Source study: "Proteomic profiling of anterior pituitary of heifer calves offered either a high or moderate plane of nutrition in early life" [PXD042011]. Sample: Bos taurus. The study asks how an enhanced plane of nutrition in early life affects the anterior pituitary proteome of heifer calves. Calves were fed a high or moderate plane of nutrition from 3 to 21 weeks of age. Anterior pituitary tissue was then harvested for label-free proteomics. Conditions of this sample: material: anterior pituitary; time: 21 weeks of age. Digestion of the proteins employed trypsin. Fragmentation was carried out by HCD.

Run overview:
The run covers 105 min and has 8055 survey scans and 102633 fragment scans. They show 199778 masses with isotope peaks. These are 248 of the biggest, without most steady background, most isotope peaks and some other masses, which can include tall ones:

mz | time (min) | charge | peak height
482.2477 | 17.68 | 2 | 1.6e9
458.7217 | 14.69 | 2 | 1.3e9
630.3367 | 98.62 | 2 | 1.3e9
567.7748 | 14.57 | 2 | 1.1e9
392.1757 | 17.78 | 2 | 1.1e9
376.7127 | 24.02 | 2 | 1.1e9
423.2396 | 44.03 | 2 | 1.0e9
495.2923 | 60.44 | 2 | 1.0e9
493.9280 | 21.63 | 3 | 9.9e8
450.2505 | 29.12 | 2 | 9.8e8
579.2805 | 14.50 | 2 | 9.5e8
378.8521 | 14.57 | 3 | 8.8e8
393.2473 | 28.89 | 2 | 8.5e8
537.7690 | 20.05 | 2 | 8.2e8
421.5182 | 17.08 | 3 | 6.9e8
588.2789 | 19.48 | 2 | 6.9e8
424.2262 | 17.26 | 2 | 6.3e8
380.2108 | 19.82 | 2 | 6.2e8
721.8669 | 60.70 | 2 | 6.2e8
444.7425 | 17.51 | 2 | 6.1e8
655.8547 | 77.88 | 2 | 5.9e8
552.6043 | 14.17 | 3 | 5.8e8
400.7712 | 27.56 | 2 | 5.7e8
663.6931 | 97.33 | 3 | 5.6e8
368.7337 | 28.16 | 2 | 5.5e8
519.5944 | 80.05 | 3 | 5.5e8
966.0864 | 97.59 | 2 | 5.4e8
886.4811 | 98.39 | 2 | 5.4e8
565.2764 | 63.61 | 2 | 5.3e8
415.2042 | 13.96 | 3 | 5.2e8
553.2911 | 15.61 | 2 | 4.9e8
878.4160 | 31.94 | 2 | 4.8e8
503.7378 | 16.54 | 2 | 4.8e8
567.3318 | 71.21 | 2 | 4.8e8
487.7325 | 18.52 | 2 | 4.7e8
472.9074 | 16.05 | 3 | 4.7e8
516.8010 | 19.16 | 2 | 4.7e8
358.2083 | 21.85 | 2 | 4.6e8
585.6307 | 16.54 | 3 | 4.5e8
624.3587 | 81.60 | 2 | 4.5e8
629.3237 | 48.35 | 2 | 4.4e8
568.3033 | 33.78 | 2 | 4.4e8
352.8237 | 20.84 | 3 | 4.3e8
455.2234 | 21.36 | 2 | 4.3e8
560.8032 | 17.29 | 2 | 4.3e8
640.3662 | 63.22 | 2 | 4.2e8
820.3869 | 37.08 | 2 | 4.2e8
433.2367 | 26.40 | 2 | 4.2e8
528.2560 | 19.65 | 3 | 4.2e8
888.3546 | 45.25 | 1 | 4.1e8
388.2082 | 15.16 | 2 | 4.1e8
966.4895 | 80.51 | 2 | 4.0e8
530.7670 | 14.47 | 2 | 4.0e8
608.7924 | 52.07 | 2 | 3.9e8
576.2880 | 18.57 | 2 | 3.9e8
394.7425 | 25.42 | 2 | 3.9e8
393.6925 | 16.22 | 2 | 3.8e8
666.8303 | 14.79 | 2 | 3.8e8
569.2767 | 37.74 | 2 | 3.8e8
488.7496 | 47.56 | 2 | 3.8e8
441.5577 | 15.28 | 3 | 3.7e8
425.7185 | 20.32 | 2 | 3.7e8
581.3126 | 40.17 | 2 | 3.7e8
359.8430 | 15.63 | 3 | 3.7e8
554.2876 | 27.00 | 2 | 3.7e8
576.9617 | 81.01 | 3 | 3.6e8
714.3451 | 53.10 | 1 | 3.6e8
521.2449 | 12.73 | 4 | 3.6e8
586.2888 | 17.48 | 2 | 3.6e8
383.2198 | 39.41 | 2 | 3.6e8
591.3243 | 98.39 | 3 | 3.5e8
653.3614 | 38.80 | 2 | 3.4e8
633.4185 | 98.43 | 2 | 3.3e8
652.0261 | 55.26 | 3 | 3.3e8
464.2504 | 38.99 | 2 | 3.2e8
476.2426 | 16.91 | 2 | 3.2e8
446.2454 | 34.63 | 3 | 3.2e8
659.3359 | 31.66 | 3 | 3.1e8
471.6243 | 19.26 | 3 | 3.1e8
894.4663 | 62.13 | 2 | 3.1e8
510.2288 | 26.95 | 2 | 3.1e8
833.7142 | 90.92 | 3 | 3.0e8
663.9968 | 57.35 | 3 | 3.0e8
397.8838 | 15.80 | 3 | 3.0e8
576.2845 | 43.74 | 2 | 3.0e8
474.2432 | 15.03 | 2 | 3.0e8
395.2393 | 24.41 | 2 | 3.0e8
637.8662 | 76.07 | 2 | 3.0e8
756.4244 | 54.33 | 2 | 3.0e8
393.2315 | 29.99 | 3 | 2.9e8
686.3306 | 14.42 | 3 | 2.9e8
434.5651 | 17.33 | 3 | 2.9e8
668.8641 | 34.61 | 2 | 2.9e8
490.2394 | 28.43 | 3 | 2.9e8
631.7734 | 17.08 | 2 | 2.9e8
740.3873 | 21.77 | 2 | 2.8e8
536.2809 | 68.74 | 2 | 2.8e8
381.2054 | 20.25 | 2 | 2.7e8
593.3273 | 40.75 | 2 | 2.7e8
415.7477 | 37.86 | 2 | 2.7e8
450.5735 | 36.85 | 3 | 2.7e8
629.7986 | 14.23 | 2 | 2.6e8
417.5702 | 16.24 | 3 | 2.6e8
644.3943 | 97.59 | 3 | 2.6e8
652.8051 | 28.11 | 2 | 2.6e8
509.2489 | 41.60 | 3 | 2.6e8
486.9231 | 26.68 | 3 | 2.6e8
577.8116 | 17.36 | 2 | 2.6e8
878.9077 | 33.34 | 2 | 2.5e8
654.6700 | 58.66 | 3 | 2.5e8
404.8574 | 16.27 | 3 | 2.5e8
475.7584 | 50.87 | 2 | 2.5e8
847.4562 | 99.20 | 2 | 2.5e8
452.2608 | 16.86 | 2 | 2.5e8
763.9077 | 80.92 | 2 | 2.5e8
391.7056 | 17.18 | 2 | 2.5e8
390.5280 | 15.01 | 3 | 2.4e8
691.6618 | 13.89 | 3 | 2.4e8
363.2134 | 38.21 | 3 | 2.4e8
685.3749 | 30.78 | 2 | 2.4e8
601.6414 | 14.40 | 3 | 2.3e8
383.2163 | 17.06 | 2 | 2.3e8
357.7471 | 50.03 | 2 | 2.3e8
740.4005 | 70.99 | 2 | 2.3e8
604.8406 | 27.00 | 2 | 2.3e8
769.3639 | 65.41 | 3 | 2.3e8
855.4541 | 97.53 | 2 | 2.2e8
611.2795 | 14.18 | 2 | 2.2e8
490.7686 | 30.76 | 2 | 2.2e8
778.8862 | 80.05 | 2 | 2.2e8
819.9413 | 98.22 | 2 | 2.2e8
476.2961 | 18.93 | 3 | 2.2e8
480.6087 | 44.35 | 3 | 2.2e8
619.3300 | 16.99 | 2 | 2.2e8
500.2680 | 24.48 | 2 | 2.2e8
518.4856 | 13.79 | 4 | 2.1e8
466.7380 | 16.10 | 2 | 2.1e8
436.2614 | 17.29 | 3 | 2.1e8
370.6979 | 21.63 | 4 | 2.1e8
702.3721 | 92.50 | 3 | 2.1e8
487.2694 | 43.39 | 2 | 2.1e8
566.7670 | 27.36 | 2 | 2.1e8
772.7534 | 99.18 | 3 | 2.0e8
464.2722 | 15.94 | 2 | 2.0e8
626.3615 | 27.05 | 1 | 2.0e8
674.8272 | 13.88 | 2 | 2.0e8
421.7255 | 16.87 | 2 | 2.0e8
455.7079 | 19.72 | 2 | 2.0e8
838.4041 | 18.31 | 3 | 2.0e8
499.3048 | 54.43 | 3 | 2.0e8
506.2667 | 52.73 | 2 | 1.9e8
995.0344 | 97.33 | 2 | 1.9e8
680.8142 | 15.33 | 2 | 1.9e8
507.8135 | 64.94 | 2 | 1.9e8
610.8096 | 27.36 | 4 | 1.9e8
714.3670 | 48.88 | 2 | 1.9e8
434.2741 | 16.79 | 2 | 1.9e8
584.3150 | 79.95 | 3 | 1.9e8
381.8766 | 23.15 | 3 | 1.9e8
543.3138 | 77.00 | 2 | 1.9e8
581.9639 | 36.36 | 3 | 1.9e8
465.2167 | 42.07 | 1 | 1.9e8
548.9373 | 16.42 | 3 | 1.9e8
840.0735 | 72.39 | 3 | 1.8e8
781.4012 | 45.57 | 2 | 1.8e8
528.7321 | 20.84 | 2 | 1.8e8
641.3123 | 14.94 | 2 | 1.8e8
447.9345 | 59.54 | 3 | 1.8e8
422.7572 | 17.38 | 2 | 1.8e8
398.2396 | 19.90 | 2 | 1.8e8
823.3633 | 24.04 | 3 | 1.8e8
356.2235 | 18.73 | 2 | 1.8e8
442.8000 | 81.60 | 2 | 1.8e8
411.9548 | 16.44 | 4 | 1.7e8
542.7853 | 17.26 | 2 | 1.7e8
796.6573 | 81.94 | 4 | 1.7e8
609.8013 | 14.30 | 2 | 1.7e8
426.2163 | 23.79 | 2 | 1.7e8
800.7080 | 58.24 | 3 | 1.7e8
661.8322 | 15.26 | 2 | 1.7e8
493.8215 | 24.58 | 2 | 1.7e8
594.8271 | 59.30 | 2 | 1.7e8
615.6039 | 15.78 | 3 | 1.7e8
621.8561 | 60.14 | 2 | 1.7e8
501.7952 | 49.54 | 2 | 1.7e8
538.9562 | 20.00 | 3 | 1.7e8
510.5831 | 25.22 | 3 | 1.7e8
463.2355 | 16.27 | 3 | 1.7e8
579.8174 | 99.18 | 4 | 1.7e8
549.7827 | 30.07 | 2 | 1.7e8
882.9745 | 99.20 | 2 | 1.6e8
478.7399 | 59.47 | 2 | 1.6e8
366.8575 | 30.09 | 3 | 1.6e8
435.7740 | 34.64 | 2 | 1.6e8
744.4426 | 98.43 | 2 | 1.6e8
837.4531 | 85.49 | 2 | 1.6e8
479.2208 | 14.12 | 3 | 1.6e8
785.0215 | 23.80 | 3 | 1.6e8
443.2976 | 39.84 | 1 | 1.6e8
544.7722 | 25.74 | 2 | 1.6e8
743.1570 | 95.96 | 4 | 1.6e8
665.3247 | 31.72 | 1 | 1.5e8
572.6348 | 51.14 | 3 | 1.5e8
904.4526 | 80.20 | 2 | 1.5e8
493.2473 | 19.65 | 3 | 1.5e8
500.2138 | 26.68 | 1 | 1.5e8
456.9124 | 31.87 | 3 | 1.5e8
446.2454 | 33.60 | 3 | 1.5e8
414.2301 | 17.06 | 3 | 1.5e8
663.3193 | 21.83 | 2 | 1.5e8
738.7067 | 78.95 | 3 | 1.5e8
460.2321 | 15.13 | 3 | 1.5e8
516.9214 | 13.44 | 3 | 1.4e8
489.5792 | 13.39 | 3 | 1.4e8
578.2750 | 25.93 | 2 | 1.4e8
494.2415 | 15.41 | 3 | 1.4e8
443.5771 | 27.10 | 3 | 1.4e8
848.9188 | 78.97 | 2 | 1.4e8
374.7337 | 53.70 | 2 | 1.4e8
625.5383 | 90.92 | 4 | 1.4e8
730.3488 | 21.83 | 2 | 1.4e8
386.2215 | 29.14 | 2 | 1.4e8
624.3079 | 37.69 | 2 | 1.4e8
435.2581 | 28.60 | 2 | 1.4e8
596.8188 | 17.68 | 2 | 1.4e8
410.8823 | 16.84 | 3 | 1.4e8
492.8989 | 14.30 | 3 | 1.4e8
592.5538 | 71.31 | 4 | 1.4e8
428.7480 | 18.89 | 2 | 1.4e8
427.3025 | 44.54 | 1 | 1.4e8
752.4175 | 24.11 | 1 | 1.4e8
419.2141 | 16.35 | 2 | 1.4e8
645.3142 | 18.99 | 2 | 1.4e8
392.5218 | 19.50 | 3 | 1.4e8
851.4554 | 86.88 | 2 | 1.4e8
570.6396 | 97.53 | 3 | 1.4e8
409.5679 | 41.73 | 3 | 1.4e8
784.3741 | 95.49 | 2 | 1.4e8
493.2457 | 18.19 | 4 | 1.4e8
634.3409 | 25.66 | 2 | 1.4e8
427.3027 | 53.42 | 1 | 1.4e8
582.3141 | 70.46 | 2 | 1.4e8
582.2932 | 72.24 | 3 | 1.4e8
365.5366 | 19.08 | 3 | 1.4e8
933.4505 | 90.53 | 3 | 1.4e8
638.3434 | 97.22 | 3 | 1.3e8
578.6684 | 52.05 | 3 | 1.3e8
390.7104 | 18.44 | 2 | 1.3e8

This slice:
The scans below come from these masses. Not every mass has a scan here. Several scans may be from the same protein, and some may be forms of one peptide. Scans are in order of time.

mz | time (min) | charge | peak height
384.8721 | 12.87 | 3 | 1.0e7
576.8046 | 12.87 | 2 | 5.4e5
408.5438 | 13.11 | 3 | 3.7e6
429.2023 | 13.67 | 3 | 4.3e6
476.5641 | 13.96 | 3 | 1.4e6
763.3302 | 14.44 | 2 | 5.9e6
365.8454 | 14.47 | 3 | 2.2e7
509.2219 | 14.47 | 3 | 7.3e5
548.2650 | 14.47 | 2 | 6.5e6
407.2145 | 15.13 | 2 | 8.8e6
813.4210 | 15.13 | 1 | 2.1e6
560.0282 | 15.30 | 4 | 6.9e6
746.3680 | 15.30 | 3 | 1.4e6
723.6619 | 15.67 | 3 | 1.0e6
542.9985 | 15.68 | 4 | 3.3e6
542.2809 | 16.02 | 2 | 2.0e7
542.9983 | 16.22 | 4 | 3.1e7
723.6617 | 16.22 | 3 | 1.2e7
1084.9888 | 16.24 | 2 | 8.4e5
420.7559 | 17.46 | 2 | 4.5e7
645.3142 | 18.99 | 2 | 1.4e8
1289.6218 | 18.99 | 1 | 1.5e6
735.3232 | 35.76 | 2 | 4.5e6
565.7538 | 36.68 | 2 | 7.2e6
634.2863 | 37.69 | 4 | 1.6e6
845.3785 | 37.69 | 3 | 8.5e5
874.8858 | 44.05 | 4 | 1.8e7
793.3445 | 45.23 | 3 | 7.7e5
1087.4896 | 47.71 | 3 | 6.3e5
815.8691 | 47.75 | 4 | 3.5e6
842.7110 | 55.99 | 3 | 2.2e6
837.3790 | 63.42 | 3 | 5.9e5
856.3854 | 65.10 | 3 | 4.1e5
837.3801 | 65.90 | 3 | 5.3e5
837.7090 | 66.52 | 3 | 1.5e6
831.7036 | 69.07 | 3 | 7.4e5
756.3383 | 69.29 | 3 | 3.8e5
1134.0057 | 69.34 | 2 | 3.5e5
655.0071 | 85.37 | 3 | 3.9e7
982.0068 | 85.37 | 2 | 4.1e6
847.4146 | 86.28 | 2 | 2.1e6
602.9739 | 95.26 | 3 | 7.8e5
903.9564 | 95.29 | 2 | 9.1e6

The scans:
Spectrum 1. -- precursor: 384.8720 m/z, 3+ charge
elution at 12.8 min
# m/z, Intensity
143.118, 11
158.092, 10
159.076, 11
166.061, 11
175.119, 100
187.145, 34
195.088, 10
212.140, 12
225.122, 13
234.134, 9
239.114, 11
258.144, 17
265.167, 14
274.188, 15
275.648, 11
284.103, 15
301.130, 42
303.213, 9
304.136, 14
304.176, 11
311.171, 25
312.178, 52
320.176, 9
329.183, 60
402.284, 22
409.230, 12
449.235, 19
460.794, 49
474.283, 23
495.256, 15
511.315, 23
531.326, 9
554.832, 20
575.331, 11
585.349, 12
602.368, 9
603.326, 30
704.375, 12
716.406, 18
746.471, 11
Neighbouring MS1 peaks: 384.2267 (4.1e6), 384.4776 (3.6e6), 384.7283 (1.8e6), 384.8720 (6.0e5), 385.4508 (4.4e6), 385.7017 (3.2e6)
Identified fragments: 175.119 y1 +R, 312.178 y2 +H, 449.235 y3 +H, 225.122 y3^2, 275.648 y4^2 +T, 304.176 b2 +RF, 474.283 b4 +LG, 603.326 b5 +E, 704.375 b6 +T, 158.092 y1-NH3, 575.331 a5
Possible peptides:
- RFLGETHHR (secure)

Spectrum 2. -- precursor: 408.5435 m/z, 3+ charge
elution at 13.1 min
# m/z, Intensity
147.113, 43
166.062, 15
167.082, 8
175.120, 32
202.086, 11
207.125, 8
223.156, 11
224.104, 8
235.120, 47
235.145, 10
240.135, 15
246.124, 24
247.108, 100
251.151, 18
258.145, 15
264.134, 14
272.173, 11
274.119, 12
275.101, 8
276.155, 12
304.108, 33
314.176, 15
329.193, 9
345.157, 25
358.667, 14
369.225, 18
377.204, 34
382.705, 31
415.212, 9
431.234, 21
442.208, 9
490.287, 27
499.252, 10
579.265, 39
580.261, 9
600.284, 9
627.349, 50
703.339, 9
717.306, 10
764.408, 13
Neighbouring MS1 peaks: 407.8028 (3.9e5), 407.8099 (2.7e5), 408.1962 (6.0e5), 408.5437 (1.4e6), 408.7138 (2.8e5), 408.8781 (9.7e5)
Identified fragments: 147.113 y1 +K, 276.155 y2 +E, 377.204 y3 +T, 490.287 y4 +I, 627.349 y5 +H, 314.176 y5^2, 764.408 y6 +H, 382.705 y6^2, 431.234 y7^2 +P, 258.145 y2-H2O, 274.119 b2-H2O, 275.101 b2-NH3, 345.157 b3-H2O, 442.208 b4-H2O, 579.265 b5-H2O, 580.261 b5-NH3, 717.306 b6-NH3, 358.667 b6-H2O^2, 415.212 b7-H2O^2, 264.134 a2, 207.125 internal PH-CO, 223.156 internal HI-CO, 235.120 internal PH, 251.151 internal HI
Possible peptides:
- QYAPHHITEK (secure)

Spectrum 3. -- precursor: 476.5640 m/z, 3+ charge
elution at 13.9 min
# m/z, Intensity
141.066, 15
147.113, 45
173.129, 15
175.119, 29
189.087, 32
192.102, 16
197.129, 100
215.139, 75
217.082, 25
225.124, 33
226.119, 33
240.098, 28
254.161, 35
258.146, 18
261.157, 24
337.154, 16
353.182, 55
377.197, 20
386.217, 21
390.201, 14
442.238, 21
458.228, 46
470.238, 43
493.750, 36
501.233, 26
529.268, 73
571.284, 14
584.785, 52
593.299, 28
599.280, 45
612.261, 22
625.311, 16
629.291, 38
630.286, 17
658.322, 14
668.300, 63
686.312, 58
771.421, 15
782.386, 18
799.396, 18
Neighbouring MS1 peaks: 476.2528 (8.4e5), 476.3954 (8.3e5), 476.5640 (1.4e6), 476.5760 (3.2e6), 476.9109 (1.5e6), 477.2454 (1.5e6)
Identified fragments: 147.113 y1 +K, 261.157 y2 +N, 390.201 y3 +E, 629.291 y5 +E[-18.0106]Q, 254.161 b2 +RP, 470.238 b4 +SE, 599.280 b5 +E, 686.312 b6 +S, 799.396 b7 +L, 501.233 y4-NH3, 612.261 y5-NH3, 668.300 b6-H2O, 571.284 a5, 658.322 a6, 353.182 internal LE[-18.0106]Q
Possible peptides:
- RPSEESLE[-18.0106]QENK (probable)

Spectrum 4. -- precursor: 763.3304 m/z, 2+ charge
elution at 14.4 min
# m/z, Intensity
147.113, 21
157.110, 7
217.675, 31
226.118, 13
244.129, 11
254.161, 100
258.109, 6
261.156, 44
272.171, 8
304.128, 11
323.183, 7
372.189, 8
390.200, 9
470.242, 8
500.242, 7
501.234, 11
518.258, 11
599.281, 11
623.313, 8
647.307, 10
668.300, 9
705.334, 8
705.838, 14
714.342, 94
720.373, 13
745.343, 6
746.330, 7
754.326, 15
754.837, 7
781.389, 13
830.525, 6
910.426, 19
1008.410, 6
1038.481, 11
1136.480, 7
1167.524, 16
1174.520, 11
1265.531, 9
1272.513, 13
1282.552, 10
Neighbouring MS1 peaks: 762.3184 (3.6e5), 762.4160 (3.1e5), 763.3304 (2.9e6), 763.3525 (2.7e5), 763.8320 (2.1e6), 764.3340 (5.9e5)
Relative to scan 3, this peptide measures about 97.98 Da heavier. Shared peaks include scan 3's b2, b4, b5, y1, y2 and y3.
Identified fragments: 147.113 y1 +K, 261.156 y2 +N, 390.200 y3 +E, 518.258 y4 +Q, 647.307 y5 +E, 1272.513 y10, 254.161 b2 +RP, 470.242 b4 +SE, 599.281 b5 +E, 1008.410 b8 +S[+79.9663]LE, 1136.480 b9 +Q, 244.129 y2-NH3, 372.189 y3-H2O, 500.242 y4-H2O, 501.234 y4-NH3, 1174.520 y10-H3PO4, 323.183 b3-H2O, 668.300 b6-H3PO4, 781.389 b7-H3PO4, 910.426 b8-H3PO4, 1038.481 b9-H3PO4, 1167.524 b10-H3PO4, 714.342 precursor-H3PO4^2, 754.326 precursor-H2O^2, 258.109 internal EQ
Possible peptides:
- RPSEES[+79.9663]LEQENK (secure)

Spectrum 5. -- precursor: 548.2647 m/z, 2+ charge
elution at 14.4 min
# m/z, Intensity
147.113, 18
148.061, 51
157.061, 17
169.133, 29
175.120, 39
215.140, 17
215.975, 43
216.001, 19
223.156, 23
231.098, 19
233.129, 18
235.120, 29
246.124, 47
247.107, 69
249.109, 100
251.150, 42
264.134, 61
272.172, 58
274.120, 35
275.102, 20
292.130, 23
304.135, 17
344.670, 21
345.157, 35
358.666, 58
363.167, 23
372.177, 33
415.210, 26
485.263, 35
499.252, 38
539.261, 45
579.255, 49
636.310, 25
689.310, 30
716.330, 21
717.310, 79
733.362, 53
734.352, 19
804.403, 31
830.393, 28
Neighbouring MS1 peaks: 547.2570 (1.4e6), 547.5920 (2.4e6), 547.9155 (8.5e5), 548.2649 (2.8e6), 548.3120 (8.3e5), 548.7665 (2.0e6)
Compared with scan 2, the neutral mass is about 128.09 Da lighter. Shifted by that mass: scan 2's y2 to 148.061 (y1 here), y3 to 249.109 (y2 here), y5 to 499.252 (y4 here), y6 to 636.310 (y5 here).
Identified fragments: 148.061 y1 +E, 249.109 y2 +T, 499.252 y4 +HI, 636.310 y5 +H, 733.362 y6 +P, 804.403 y7 +A, 292.130 b2 +QY, 363.167 b3 +A, 231.098 y2-H2O, 274.120 b2-H2O, 275.102 b2-NH3, 345.157 b3-H2O, 716.330 b6-H2O, 717.310 b6-NH3, 358.666 b6-H2O^2, 830.393 b7-NH3, 415.210 b7-H2O^2, 264.134 a2, 539.261 precursor-H2O^2, 215.140 internal IT, 223.156 internal HI-CO, 235.120 internal PH, 251.150 internal HI, 372.177 internal PHH, 485.263 internal PHHI
Possible peptides:
- QYAPHHITE (secure)

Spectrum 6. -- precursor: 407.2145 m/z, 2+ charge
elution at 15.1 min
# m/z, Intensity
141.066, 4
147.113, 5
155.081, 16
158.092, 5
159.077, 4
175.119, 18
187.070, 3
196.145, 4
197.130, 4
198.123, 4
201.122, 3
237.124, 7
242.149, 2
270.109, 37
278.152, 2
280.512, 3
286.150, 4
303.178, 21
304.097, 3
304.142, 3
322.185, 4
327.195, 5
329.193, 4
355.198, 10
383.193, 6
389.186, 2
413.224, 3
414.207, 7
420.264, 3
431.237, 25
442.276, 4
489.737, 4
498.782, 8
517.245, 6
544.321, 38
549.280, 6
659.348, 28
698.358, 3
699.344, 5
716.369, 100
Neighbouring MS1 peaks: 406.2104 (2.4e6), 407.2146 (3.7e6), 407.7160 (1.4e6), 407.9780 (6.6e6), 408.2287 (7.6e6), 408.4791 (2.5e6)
Identified fragments: 175.119 y1 +R, 303.178 y3 +GA, 431.237 y4 +Q, 544.321 y5 +L, 659.348 y6 +D, 716.369 y7 +G, 155.081 b2 +PG, 270.109 b3 +D, 383.193 b4 +L, 158.092 y1-NH3, 286.150 y3-NH3, 413.224 y4-H2O, 414.207 y4-NH3, 698.358 y7-H2O, 699.344 y7-NH3, 355.198 a4, 242.149 internal LQ
Possible peptides:
- PGDLQGAR (secure)

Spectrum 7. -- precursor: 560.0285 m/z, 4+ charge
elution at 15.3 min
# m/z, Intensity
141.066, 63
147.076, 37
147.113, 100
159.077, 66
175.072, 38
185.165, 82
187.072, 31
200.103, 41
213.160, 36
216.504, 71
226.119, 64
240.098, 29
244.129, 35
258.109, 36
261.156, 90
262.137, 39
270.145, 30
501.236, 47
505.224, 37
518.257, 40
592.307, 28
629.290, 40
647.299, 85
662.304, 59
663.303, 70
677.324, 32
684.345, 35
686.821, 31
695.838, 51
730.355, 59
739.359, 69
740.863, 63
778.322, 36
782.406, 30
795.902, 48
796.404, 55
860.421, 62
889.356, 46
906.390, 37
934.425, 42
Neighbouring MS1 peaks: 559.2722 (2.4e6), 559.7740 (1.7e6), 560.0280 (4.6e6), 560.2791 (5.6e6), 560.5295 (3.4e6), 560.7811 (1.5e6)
Compared with scan 4, this peptide measures about 711.44 Da heavier. Recurring here: that scan's y1, y2, y4 and y5.
Identified fragments: 147.113 y1 +K, 261.156 y2 +N, 518.257 y4 +QE, 647.299 y5 +E, 684.345 y17^3, 187.072 b2 +GE, 695.838 b12^2, 739.359 b13^2 +S, 795.902 b14^2 +L, 860.421 b15^2 +E, 244.129 y2-NH3, 629.290 y5-H2O, 730.355 b13-H2O^2, 159.077 a2, 200.103 internal QA, 240.098 internal EQ-H2O, 258.109 internal EQ, 796.404 b14^2 iso1
Possible peptides:
- GEHQALRRPSEESLEQENK (probable)

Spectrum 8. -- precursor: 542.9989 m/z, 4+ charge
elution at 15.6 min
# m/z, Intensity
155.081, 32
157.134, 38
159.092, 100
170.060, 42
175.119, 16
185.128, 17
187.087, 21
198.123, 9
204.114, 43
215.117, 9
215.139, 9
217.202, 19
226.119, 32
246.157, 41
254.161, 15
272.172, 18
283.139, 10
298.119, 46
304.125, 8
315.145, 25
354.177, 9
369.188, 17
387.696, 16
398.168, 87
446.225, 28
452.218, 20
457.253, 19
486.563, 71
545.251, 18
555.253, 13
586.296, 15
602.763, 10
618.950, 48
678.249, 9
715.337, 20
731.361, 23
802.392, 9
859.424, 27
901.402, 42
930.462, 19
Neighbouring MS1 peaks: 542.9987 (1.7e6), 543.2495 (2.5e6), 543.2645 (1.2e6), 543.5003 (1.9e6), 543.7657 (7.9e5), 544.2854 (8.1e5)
Identified fragments: 175.119 y1 +R, 246.157 y2 +A, 387.696 y6^2, 452.218 y7^2 +E, 545.251 y9^2 +AD, 602.763 y10^2 +D, 486.563 y12^3 +PR, 618.950 y16^3, 315.145 b2 +WQ, 298.119 b2-NH3, 283.139 internal PQG, 354.177 internal QPQ, 369.188 internal DPR, 398.168 internal PQGD, 555.253 internal PRDAD, 159.092 imm(W)
Possible peptides:
- WQPQGDPRDADENREEAR (probable)
Probably mixed in: ALGEEEGGAPR, 2+, precursor 543.26. Ions: 185.128 b2, 272.172 y2, 457.253 y5, 586.296 y6, 715.337 y7, 901.402 y9

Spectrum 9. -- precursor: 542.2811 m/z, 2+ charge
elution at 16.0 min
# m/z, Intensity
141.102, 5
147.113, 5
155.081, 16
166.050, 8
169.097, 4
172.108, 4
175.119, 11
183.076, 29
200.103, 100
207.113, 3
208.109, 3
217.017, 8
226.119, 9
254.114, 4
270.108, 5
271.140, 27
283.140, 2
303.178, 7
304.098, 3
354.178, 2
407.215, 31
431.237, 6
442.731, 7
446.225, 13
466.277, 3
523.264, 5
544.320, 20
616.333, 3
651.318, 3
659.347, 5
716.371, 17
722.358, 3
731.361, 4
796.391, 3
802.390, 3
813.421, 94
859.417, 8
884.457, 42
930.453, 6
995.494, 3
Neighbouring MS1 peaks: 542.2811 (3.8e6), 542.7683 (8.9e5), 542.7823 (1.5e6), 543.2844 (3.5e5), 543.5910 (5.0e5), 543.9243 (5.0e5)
Relative to scan 6, the neutral mass is about 270.13 Da heavier. Recurring here: that scan's y1, y3, y4, y5, y6 and y7.
Identified fragments: 175.119 y1 +R, 303.178 y3 +GA, 431.237 y4 +Q, 544.320 y5 +L, 659.347 y6 +D, 716.371 y7 +G, 813.421 y8 +P, 407.215 y8^2, 884.457 y9 +A, 442.731 y9^2, 200.103 b2 +AQ, 271.140 b3 +A, 796.391 y8-NH3, 995.494 y10-NH3, 183.076 b2-NH3, 254.114 b3-NH3, 172.108 a2, 141.102 internal AP-CO, 155.081 internal PG, 169.097 internal AP, 226.119 internal APG, 270.108 internal PGD, 354.178 internal QAPG
Possible peptides:
- AQAPGDLQGAR (secure)

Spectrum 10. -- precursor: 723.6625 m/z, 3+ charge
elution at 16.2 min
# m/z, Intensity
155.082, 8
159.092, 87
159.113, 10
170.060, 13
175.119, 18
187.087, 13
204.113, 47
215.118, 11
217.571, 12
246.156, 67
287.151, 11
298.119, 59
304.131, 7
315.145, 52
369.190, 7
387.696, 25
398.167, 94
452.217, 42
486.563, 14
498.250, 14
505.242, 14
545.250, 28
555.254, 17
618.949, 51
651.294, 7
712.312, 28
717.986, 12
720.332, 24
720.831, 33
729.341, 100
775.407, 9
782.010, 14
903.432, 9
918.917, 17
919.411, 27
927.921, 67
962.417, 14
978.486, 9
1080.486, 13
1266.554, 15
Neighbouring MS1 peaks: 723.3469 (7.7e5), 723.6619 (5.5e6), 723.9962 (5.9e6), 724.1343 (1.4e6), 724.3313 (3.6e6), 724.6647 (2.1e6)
Same neutral mass as scan 8, in a different charge state. Recurring here: that scan's b2, y1, y2, y6^2, y7^2, y9^2 and y16^3.
Identified fragments: 175.119 y1 +R, 246.156 y2 +A, 387.696 y6^2, 903.432 y7 +E, 452.217 y7^2, 545.250 y9^2 +AD, 729.341 y12^2 +PRD, 927.921 y16^2, 618.949 y16^3, 315.145 b2 +WQ, 712.312 b6, 1080.486 b9 +PRD, 1266.554 b11 +AD, 962.417 b16^2, 720.332 y12-H2O^2, 720.831 y12-NH3^2, 918.917 y16-H2O^2, 919.411 y16-NH3^2, 298.119 b2-NH3, 287.151 a2, 717.986 precursor-NH3^3, 369.190 internal DPR, 398.167 internal PQGD, 555.254 internal PRDAD, 159.092 imm(W)
Possible peptides:
- WQPQGDPRDADENREEAR (probable)

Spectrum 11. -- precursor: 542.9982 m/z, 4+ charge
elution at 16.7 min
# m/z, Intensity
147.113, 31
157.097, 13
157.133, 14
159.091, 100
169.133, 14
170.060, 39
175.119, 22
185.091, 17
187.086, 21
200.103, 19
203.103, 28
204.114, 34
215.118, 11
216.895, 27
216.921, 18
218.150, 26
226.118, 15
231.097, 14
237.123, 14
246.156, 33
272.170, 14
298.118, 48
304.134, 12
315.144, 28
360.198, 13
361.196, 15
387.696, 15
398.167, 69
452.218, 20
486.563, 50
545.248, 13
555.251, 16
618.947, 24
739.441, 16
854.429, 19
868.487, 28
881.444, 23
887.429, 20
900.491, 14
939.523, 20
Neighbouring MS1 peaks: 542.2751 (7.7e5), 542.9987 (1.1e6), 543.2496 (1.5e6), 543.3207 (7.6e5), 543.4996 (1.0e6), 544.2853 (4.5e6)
The same neutral mass as scan 10, in a different charge state. The peaks in common include that scan's b2, y1, y2, y6^2, y7^2, y9^2 and y16^3.
Identified fragments: 175.119 y1 +R, 246.156 y2 +A, 387.696 y6^2, 452.218 y7^2 +E, 545.248 y9^2 +AD, 486.563 y12^3 +PRD, 618.947 y16^3, 315.144 b2 +WQ, 298.118 b2-NH3, 398.167 internal PQGD, 555.251 internal PRDAD, 159.091 imm(W)
Possible peptides:
- WQPQGDPRDADENREEAR (probable)

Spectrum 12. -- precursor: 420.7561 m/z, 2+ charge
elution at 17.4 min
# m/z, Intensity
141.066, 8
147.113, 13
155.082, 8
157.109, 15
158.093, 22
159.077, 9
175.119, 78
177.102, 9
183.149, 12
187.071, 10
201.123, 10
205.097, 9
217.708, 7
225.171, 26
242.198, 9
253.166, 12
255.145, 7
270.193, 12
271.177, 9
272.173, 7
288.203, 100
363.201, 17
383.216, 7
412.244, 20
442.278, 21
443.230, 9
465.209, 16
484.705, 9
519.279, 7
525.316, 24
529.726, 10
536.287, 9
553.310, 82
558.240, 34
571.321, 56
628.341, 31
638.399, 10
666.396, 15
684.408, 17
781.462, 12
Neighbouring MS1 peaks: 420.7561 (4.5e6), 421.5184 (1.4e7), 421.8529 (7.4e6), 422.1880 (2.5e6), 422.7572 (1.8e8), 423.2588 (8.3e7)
Identified fragments: 175.119 y1 +R, 288.203 y2 +L, 571.321 y5 +PGE, 684.408 y6 +L, 270.193 b2 +RL, 553.310 b5 +PGE, 666.396 b6 +L, 157.109 y1-H2O, 158.093 y1-NH3, 271.177 y2-NH3, 253.166 b2-NH3, 536.287 b5-NH3, 242.198 a2, 525.316 a5, 638.399 a6, 412.244 precursor-NH3^2, 155.082 internal PG, 159.077 internal GE-CO, 187.071 internal GE
Possible peptides:
- RLPGELR (probable)

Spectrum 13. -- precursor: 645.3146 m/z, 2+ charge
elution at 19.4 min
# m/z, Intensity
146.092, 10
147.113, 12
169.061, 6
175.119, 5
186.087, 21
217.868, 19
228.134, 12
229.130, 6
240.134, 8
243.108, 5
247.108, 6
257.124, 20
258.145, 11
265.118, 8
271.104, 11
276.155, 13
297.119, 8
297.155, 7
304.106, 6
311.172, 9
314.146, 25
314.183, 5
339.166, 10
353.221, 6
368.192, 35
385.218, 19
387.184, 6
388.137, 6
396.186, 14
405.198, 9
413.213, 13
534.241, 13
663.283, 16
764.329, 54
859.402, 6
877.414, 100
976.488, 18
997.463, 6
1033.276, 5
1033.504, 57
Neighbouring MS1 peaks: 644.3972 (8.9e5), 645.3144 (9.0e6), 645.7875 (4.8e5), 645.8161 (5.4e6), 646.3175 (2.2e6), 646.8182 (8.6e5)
Identified fragments: 147.113 y1 +K, 276.155 y2 +E, 405.198 y3 +E, 534.241 y4 +E, 663.283 y5 +E, 764.329 y6 +T, 877.414 y7 +L, 976.488 y8 +V, 1033.504 y9 +G, 257.124 b3 +AGQ, 314.146 b4 +G, 413.213 b5 +V, 258.145 y2-H2O, 387.184 y3-H2O, 859.402 y7-H2O, 297.119 b4-NH3, 396.186 b5-NH3, 229.130 a3, 385.218 a5, 186.087 internal GQ, 243.108 internal GQG, 388.137 internal EEE
Possible peptides:
- AGQGVLTEEEEK (secure)

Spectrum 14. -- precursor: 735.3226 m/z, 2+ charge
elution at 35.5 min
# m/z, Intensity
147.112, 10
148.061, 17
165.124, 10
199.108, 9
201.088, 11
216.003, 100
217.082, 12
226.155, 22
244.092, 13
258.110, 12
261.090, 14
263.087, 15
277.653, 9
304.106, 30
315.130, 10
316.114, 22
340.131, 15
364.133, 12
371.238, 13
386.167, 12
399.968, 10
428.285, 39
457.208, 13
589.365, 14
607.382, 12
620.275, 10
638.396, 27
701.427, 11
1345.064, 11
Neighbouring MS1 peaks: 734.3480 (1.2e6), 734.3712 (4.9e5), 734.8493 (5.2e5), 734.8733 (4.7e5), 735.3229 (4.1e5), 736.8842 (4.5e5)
Identified fragments: 148.061 y1 +E, 263.087 y2 +D, 364.133 y3 +T, 244.092 b3 +GGE, 315.130 b4 +A, 386.167 b5 +A, 457.208 b6 +A, 620.275 b7 +Y
Possible peptides:
- GGEAAAYSTLGQTDE (secure)

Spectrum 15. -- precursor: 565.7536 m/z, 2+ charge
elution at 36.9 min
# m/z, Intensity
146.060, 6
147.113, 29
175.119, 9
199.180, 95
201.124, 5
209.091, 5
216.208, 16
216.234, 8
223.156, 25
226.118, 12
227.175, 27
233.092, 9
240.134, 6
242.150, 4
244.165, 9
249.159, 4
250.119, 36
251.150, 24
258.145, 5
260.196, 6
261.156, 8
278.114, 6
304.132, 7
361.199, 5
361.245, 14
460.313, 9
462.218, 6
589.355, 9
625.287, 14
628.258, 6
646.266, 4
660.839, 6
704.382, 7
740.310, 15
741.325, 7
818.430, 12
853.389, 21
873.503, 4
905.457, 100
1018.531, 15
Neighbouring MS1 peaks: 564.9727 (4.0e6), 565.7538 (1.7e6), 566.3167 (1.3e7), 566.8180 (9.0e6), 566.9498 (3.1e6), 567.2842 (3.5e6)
Identified fragments: 147.113 y1 +K, 462.218 y4 +GEE, 625.287 y5 +Y, 740.310 y6 +D, 853.389 y7 +L, 278.114 b2 +NY, 258.145 y2-H2O, 250.119 a2
Possible peptides:
- NYLDYGEEK (secure)
Probably mixed in: LLSNDEVTIK, 2+, precursor 566.32. Ions: 227.175 b2, 260.196 y2, 361.245 y3, 460.313 y4, 589.355 y5, 704.382 y6, 818.430 y7, 905.457 y8

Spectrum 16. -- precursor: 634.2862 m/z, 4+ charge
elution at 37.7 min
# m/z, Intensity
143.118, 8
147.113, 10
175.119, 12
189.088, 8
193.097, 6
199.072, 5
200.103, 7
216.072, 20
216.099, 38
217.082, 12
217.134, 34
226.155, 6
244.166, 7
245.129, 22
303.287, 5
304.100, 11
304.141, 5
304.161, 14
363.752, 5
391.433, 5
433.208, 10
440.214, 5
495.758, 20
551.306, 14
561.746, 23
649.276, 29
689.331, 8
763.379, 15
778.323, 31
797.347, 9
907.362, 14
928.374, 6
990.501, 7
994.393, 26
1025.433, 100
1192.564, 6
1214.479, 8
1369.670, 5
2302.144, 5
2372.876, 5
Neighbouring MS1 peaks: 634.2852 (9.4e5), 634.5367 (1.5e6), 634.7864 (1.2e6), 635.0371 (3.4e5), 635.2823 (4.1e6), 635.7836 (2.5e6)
Identified fragments: 175.119 y1 +R, 304.161 y2 +E, 433.208 y3 +E, 649.276 y5 +SE, 778.323 y6 +E, 907.362 y7 +E, 994.393 y8 +S, 1214.479 y10 +GY, 551.306 b5, 763.379 b7 +PD, 990.501 b9 +LN, 495.758 b9^2, 689.331 b13^2, 440.214 internal PDLN
Possible peptides:
- RHGLSPDLNMAQGYSEESEEER (secure)

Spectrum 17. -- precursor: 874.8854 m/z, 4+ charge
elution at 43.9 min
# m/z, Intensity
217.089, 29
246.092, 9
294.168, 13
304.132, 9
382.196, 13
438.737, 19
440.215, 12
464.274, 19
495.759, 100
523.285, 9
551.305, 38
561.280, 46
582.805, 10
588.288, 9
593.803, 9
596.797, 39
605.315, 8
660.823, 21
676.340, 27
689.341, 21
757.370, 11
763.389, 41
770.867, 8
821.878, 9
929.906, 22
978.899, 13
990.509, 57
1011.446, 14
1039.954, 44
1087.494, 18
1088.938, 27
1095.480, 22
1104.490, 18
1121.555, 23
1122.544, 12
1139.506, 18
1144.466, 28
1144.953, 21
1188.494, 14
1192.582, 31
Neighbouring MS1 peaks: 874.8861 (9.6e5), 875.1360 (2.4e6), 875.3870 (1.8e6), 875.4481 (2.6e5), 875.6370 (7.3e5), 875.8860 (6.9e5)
Against scan 16, this peptide measures about 962.40 Da heavier. Shared peaks include scan 16's b5, b7, b9, b9^2 and b13^2.
Identified fragments: 676.340 y6, 593.803 y11^2, 978.899 y17^2, 1088.938 y19^2 +GY, 1188.494 y21^2 +AQ, 294.168 b2 +RH, 464.274 b4 +GL, 551.305 b5 +S, 763.389 b7 +PD, 382.196 b7^2, 438.737 b8^2 +L, 990.509 b9 +N, 495.759 b9^2, 1121.555 b10 +M, 561.280 b10^2, 1192.582 b11 +A, 596.797 b11^2, 660.823 b12^2 +Q, 689.341 b13^2 +G, 770.867 b14^2 +Y, 821.878 y15-H3PO4^2, 929.906 y17-H3PO4^2, 1011.446 y18-H3PO4^2, 1039.954 y19-H3PO4^2, 1144.466 y20-NH3^2, 1139.506 y21-H3PO4^2, 588.288 b11-NH3^2, 246.092 internal NM, 440.215 internal PDLN
Possible peptides:
- RHGLSPDLNMAQGYSEES[+79.9663]EEERGPAPGPSYR (favoured)

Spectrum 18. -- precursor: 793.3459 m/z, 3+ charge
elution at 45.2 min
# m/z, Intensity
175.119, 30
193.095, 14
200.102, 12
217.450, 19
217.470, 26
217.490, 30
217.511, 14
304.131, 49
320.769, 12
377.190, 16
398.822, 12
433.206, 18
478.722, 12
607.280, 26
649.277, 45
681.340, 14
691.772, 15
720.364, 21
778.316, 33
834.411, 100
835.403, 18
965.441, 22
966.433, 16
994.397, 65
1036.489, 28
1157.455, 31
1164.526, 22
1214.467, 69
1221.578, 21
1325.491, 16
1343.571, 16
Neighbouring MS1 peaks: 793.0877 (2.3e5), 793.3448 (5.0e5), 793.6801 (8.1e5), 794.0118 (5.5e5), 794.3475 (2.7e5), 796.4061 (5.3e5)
Relative to scan 16, this peptide measures about 156.10 Da lighter. Recurring here: scan 16's y1, y3, y5, y6, y8 and y10. Shifted by that mass: scan 16's b7 to 607.280 (b6 here), b9 to 834.411 (b8 here).
Identified fragments: 175.119 y1 +R, 433.206 y3 +EE, 649.277 y5 +SE, 778.316 y6 +E, 994.397 y8 +SE, 1157.455 y9 +Y, 1214.467 y10 +G, 607.280 b6, 720.364 b7 +L, 834.411 b8 +N, 965.441 b9 +M, 1036.489 b10 +A, 1164.526 b11 +Q, 1221.578 b12 +G, 1325.491 y11-NH3, 377.190 b4-H2O, 200.102 internal AQ
Possible peptides:
- HGLSPDLNMAQGYSEESEEER (secure)

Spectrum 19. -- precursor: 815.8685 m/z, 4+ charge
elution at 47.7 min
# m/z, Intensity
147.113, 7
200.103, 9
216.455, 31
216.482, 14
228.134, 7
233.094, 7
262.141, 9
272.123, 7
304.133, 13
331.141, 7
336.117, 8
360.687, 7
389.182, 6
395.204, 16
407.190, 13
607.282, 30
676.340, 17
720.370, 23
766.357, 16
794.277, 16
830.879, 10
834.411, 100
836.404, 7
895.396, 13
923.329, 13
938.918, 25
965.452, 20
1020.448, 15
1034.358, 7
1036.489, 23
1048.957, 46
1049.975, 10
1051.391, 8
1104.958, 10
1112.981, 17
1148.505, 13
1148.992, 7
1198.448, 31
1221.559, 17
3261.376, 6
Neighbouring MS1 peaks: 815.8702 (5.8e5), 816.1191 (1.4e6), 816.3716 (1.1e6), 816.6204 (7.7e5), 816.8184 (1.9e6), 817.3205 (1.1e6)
Relative to scan 18, the neutral mass is about 882.43 Da heavier. Shared peaks include that scan's b6, b7, b8, b9, b10 and b12.
Identified fragments: 676.340 y6, 766.357 y14^2, 830.879 y15^2 +E, 895.396 y16^2 +E, 938.918 y17^2 +S, 1020.448 y18^2 +Y, 1048.957 y19^2 +G, 1112.981 y20^2 +Q, 1148.505 y21^2 +A, 395.204 b4, 607.282 b6 +PD, 720.370 b7 +L, 360.687 b7^2, 834.411 b8 +N, 965.452 b9 +M, 1036.489 b10 +A, 1221.559 b12 +QG, 200.103 internal AQ, 228.134 internal LN, 331.141 internal MAQ
Possible peptides:
- HGLSPDLNMAQGYSEESEEERGPAPGPSYR (probable)

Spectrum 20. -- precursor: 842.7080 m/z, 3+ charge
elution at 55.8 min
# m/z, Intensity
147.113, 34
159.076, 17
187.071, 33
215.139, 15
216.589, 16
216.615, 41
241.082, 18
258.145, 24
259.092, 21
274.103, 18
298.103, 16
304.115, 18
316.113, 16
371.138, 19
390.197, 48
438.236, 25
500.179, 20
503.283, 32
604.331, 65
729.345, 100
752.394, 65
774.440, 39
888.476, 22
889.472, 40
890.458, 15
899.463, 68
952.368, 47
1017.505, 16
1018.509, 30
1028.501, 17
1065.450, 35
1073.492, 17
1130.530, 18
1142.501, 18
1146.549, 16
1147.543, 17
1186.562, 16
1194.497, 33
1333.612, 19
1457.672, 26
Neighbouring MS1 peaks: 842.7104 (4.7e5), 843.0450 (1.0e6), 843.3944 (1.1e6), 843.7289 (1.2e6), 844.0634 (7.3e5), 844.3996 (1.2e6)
Identified fragments: 147.113 y1 +K, 390.197 y3 +NE, 503.283 y4 +L, 604.331 y5 +T, 774.440 y7 +GL, 888.476 y8 +N, 1017.505 y9 +E, 1146.549 y10 +E, 952.368 b8, 1065.450 b9 +L, 1194.497 b10 +E, 258.145 y2-H2O, 298.103 internal EGE-H2O, 316.113 internal EGE, 1147.543 y10 iso1
Possible peptides:
- KDPM[+15.9949]DDSFLEGEEENGLTLNEK (secure)

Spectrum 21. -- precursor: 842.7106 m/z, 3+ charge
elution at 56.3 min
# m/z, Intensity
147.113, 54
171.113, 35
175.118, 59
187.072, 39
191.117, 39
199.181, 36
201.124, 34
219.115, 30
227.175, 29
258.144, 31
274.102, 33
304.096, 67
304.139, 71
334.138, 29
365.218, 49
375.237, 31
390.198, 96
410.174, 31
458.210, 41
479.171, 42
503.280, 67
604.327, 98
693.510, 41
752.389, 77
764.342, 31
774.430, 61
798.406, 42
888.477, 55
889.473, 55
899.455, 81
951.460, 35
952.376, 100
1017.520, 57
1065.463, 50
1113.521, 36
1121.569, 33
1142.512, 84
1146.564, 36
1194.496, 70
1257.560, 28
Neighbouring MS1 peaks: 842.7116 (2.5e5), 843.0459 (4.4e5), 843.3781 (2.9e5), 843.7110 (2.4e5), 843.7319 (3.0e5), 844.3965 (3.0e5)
The same precursor as scan 20. The peaks in common include that scan's y1, y3, y4, y5, y7, y8, y9 and y10.
Identified fragments: 147.113 y1 +K, 390.198 y3 +NE, 503.280 y4 +L, 604.327 y5 +T, 774.430 y7 +GL, 888.477 y8 +N, 1017.520 y9 +E, 1146.564 y10 +E, 952.376 b8, 1065.463 b9 +L, 1194.496 b10 +E, 258.144 y2-H2O, 889.473 y8 iso1
Possible peptides:
- KDPM[+15.9949]DDSFLEGEEENGLTLNEK (secure)

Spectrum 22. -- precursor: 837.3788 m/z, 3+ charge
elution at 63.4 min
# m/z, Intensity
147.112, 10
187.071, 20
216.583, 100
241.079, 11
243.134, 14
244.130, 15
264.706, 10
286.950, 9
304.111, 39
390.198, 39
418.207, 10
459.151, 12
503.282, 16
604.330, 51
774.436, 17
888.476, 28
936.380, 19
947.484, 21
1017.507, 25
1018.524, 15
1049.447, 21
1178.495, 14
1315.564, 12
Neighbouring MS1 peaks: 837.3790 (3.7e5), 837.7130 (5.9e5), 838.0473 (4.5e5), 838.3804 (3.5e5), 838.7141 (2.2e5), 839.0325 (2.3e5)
Relative to scan 20, the neutral mass is about 15.99 Da lighter. Shared peaks include scan 20's y1, y3, y4, y5, y7, y8 and y9. Moved by the same mass: scan 20's b8 to 936.380, b9 to 1049.447, b10 to 1178.495.
Identified fragments: 147.112 y1 +K, 390.198 y3 +NE, 503.282 y4 +L, 604.330 y5 +T, 774.436 y7 +GL, 888.476 y8 +N, 1017.507 y9 +E, 244.130 b2 +KD, 936.380 b8, 1049.447 b9 +L, 1178.495 b10 +E, 187.071 internal EG, 243.134 internal LE, 459.151 internal DPMD
Possible peptides:
- KDPMDDSFLEGEEENGLTLNEK (secure)

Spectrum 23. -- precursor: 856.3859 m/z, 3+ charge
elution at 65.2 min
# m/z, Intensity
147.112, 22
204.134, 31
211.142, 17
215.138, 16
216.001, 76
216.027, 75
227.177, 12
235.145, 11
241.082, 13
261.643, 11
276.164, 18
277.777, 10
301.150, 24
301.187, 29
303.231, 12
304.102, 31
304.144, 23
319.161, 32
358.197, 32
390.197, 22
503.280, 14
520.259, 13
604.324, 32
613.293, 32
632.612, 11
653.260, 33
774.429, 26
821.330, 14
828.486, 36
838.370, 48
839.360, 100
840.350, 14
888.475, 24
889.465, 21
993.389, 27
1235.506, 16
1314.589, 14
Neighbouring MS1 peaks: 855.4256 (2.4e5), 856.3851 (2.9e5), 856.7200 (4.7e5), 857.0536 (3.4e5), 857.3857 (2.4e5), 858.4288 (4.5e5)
Identified fragments: 147.112 y1 +K, 390.197 y3 +NE, 503.280 y4 +L, 604.324 y5 +T, 774.429 y7 +GL, 888.475 y8 +N, 301.150 b2 +[+57.0215]-KD, 993.389 b8, 1235.506 b10 +LE, 840.350 b14^2
Possible peptides:
- [+57.0215]-KDPMDDSFLEGEEENGLTLNEK (outside chance)
- K[+57.0215]DPMDDSFLEGEEENGLTLNEK (outside chance)

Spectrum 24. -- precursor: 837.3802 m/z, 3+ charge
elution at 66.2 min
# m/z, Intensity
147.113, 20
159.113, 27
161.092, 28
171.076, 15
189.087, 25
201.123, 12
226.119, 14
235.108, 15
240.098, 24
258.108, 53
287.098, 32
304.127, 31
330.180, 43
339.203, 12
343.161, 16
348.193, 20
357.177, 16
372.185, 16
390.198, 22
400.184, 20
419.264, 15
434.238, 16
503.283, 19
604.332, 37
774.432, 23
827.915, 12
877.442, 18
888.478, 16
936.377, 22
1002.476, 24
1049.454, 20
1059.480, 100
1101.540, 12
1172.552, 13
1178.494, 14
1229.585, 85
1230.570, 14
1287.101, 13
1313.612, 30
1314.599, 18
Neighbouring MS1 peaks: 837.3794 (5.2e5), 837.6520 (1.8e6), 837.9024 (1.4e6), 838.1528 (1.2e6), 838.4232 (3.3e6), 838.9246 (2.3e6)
The same precursor as scan 22, but 3 min later. The peaks in common include that scan's b9, b10, y1, y3, y4, y5, y7 and y8.
Identified fragments: 147.113 y1 +K, 390.198 y3 +NE, 503.283 y4 +L, 604.332 y5 +T, 774.432 y7 +GL, 888.478 y8 +N, 936.377 b8, 1049.454 b9 +L, 1178.494 b10 +E, 372.185 y3-H2O, 226.119 b2-H2O, 330.180 internal SFL-H2O, 348.193 internal SFL, 357.177 internal LNE
Possible peptides:
- KDPMDDSFLEGEEENGLTLNEK (probable)

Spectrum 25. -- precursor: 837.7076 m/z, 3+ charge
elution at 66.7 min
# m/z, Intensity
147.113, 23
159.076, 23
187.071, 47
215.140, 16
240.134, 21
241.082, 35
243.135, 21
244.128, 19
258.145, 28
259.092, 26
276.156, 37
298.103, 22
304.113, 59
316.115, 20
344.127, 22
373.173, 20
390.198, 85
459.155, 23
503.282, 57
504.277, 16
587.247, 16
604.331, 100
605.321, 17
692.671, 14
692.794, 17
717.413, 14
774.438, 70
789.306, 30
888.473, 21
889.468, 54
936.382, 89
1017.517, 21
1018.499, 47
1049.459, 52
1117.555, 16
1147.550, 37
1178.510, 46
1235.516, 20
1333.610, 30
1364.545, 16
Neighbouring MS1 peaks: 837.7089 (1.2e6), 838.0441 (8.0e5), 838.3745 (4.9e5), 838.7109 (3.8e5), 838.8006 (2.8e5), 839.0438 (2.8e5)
Compared with scan 24, this peptide measures about 0.98 Da heavier. Recurring here: scan 24's b8, b9, b10, y1, y3, y4, y5 and y7. Moved by the same mass: that scan's y8 to 889.468.
Identified fragments: 147.113 y1 +K, 276.156 y2 +E, 390.198 y3 +N, 503.282 y4 +L, 604.331 y5 +T, 717.413 y6 +L, 774.438 y7 +G, 889.468 y8 +N[+0.9840], 1018.499 y9 +E, 1147.550 y10 +E, 1333.610 y12 +GE, 244.128 b2 +KD, 587.247 b5 +PMD, 789.306 b7 +DS, 936.382 b8 +F, 1049.459 b9 +L, 1178.510 b10 +E, 1235.516 b11 +G, 1364.545 b12 +E, 258.145 y2-H2O, 373.173 y3-NH3, 243.135 y4-H2O^2, 159.076 internal EG-CO, 187.071 internal EG, 215.140 internal LT, 241.082 internal EE-H2O, 259.092 internal EE, 298.103 internal EGE-H2O, 316.115 internal EGE, 344.127 internal DPM, 459.155 internal DPMD
Possible peptides:
- KDPMDDSFLEGEEEN[+0.9840]GLTLNEK (probable)

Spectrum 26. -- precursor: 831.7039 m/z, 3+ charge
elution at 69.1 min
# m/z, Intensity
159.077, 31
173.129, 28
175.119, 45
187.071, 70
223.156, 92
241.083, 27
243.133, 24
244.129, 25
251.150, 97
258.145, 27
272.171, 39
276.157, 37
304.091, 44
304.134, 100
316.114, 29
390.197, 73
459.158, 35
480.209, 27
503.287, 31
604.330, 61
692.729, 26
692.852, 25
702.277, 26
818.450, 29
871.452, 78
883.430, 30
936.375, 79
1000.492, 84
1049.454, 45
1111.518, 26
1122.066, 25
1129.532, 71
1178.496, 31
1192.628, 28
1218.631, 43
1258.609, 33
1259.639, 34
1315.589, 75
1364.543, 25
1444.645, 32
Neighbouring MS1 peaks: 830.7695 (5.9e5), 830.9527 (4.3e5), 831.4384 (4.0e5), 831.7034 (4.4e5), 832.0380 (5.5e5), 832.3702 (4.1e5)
Relative to scan 22, this peptide measures about 17.02 Da lighter. Shared peaks include scan 22's b2, b8, b9, b10, y3, y4 and y5. Shifted by that mass: scan 22's y8 to 871.452, y9 to 1000.492.
Identified fragments: 276.157 y2 +EK, 390.197 y3 +N, 503.287 y4 +L, 604.330 y5 +T, 871.452 y8 +N[-17.0265]GL, 1000.492 y9 +E, 1129.532 y10 +E, 1315.589 y12 +GE, 1444.645 y13 +E, 244.129 b2 +KD, 702.277 b6, 936.375 b8 +SF, 1049.454 b9 +L, 1178.496 b10 +E, 1364.543 b12 +GE, 258.145 y2-H2O, 1111.518 y10-H2O, 159.077 internal EG-CO, 187.071 internal EG, 243.133 internal LE, 316.114 internal EGE
Possible peptides:
- KDPMDDSFLEGEEEN[-17.0265]GLTLNEK (favoured)

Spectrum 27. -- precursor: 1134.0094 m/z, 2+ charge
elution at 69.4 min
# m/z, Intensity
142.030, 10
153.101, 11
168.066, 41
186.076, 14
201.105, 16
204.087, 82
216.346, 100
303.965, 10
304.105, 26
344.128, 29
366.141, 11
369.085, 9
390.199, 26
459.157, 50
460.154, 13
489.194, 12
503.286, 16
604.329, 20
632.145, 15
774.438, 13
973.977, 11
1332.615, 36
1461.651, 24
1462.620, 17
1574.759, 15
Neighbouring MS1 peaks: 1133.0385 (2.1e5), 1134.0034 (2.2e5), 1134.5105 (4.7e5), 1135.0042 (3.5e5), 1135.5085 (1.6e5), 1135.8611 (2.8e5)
Against scan 22, this peptide measures about 243.11 Da lighter. Recurring here: that scan's y3, y4, y5 and y7.
Identified fragments: 390.199 y3 +NEK, 503.286 y4 +L, 604.329 y5 +T, 774.438 y7 +GL, 1332.615 y12, 1461.651 y13 +E, 1574.759 y14 +L, 344.128 b3 +PMD, 459.157 b4 +D, 201.105 a2
Possible peptides:
- PMDDSFLEGEEENGLTLNEK (probable)

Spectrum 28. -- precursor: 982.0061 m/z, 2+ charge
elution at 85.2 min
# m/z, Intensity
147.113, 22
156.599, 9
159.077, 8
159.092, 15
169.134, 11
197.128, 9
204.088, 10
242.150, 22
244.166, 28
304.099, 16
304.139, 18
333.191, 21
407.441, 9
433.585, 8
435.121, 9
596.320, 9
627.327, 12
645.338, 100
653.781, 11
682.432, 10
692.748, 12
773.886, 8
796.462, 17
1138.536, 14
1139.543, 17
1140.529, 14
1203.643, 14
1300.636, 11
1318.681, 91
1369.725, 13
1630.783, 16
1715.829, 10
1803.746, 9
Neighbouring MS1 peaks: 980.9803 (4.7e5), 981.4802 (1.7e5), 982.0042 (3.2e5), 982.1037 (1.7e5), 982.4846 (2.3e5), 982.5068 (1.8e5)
Identified fragments: 147.113 y1 +K, 333.191 y2 +W, 645.338 y5 +PSQ, 682.432 b6, 796.462 b7 +N, 1203.643 b10 +PFY, 1318.681 b11 +D, 627.327 y5-H2O, 159.092 imm(W)
Possible peptides:
- RLGELLNPFYDPSQWK (probable)

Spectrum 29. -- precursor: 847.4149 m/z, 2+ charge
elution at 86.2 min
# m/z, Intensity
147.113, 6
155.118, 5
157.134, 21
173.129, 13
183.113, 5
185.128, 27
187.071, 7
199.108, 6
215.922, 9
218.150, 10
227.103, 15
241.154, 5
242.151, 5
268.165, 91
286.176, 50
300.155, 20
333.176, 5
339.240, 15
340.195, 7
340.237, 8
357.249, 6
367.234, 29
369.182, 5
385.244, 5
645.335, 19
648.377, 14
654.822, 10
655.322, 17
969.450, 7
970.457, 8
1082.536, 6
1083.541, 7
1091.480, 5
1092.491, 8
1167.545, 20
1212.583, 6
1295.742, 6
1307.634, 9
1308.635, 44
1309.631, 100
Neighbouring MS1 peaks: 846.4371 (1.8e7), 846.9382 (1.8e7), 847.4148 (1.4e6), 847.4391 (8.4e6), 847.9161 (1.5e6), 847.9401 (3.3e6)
Identified fragments: 147.113 y1 +K, 645.335 y5, 1167.545 y9, 187.071 b2 +GE, 300.155 b3 +L
Possible peptides:
- GELLNPFYDPSQWK (favoured)

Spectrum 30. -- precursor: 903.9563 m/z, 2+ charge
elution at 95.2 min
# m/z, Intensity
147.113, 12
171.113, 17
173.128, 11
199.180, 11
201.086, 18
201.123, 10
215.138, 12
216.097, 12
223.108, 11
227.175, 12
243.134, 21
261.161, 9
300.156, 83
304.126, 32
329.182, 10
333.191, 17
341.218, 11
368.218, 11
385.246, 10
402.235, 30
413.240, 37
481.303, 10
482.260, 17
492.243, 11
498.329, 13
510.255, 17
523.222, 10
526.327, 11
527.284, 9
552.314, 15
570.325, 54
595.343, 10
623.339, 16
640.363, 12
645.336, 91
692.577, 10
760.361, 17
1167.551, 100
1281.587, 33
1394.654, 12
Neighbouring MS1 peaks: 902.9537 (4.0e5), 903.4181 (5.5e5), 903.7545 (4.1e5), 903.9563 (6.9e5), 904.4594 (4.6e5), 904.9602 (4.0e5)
Relative to scan 28, the neutral mass is about 156.10 Da lighter. Recurring here: scan 28's y1, y2 and y5. Moved by the same mass: scan 28's b6 to 526.327 (b5 here), b7 to 640.363 (b6 here).
Identified fragments: 147.113 y1 +K, 333.191 y2 +W, 645.336 y5 +PSQ, 760.361 y6 +D, 1167.551 y9 +PFY, 1281.587 y10 +N, 171.113 b2 +LG, 300.156 b3 +E, 413.240 b4 +L, 526.327 b5 +L, 640.363 b6 +N, 623.339 b6-NH3, 385.246 a4, 498.329 a5, 199.180 internal LL-CO, 215.138 internal EL-CO, 216.097 internal SQ, 227.175 internal LL, 243.134 internal EL, 341.218 internal LLN
Possible peptides:
- LGELLNPFYDPSQWK (secure)

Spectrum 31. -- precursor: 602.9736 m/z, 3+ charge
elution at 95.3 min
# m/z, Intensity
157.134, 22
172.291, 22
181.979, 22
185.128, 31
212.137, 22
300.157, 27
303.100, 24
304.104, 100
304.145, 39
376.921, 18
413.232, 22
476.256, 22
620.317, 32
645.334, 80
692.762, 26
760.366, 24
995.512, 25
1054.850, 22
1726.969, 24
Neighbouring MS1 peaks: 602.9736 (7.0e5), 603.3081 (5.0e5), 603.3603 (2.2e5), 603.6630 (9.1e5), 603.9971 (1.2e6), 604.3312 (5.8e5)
Same neutral mass as scan 30, at another charge and at about the same time. Recurring here: scan 30's b3, b4, y5 and y6.
Identified fragments: 645.334 y5, 760.366 y6 +D, 300.157 b3 +LGE, 413.232 b4 +L
Possible peptides:
- LGELLNPFYDPSQWK (probable)

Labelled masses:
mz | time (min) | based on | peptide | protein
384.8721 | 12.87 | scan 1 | RFLGETHHR | CHGB
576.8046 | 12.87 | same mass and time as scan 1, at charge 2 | RFLGETHHR | CHGB
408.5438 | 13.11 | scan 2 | QYAPHHITEK | CHGB
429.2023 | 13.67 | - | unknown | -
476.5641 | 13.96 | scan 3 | RPSEESLE[-18.0106]QENK | CHGB
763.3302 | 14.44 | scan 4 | RPSEES[+79.9663]LEQENK | CHGB
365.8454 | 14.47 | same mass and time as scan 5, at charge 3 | QYAPHHITE | CHGB
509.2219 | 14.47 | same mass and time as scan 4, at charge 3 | RPSEES[+79.9663]LEQENK | CHGB
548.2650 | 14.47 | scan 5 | QYAPHHITE | CHGB
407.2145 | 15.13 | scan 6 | PGDLQGAR | CHGB
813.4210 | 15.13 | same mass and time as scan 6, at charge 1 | PGDLQGAR | CHGB
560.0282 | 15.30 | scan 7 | GEHQALRRPSEESLEQENK | CHGB
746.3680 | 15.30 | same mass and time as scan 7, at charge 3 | GEHQALRRPSEESLEQENK | CHGB
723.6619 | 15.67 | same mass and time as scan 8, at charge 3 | WQPQGDPRDADENREEAR | CHGB
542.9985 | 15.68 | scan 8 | WQPQGDPRDADENREEAR | CHGB
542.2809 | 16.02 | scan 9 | AQAPGDLQGAR | CHGB
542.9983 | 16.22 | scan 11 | WQPQGDPRDADENREEAR | CHGB
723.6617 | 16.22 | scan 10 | WQPQGDPRDADENREEAR | CHGB
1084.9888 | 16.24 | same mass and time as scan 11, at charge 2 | WQPQGDPRDADENREEAR | CHGB
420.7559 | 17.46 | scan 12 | RLPGELR | CHGB (or a close relative)
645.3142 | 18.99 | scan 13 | AGQGVLTEEEEK | CHGB
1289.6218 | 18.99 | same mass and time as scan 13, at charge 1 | AGQGVLTEEEEK | CHGB
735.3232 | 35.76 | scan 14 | GGEAAAYSTLGQTDE | CHGB
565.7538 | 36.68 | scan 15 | NYLDYGEEK | CHGB
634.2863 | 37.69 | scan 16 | RHGLSPDLNMAQGYSEESEEER | CHGB
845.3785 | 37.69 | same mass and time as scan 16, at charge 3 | RHGLSPDLNMAQGYSEESEEER | CHGB
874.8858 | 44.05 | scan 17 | RHGLSPDLNMAQGYSEES[+79.9663]EEERGPAPGPSYR (uncertain) | CHGB, if the peptide is right
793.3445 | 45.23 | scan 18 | HGLSPDLNMAQGYSEESEEER | CHGB
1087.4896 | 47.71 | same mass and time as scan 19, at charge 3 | HGLSPDLNMAQGYSEESEEERGPAPGPSYR | CHGB
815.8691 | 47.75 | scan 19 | HGLSPDLNMAQGYSEESEEERGPAPGPSYR | CHGB
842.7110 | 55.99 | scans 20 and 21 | KDPM[+15.9949]DDSFLEGEEENGLTLNEK | CHGB
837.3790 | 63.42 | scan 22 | KDPMDDSFLEGEEENGLTLNEK | CHGB
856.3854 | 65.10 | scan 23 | [+57.0215]-KDPMDDSFLEGEEENGLTLNEK (only a guess) | CHGB, if the peptide is right
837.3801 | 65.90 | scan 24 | KDPMDDSFLEGEEENGLTLNEK | CHGB
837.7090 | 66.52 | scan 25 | KDPMDDSFLEGEEEN[+0.9840]GLTLNEK | CHGB
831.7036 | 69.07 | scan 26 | KDPMDDSFLEGEEEN[-17.0265]GLTLNEK (uncertain) | CHGB, if the peptide is right
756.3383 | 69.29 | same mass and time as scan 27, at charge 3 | PMDDSFLEGEEENGLTLNEK | CHGB
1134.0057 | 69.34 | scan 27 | PMDDSFLEGEEENGLTLNEK | CHGB
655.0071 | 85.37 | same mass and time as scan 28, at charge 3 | RLGELLNPFYDPSQWK | CHGB
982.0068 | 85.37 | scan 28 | RLGELLNPFYDPSQWK | CHGB
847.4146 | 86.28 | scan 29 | GELLNPFYDPSQWK (uncertain) | CHGB, if the peptide is right
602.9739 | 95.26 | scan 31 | LGELLNPFYDPSQWK | CHGB
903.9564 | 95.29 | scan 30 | LGELLNPFYDPSQWK | CHGB

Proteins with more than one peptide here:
- Scans 1, 2, 3, 4, 5, 6, 7, 8, 9, 10, 11, 12, 13, 14, 15, 16, 18, 19, 20, 21, 22, 24, 25, 27, 28, 30 and 31: 19 peptides of Secretogranin-1 (CHGB, P23389). These scans cover residues 325-335, 342-391, 394-408, 410-418, 430-445, 454-471, 476-501, 508-529 and 610-621 of its 646 residues. 1 of the peptides could also come from a close relative. Scans 17, 23, 26 and 29 may belong here too.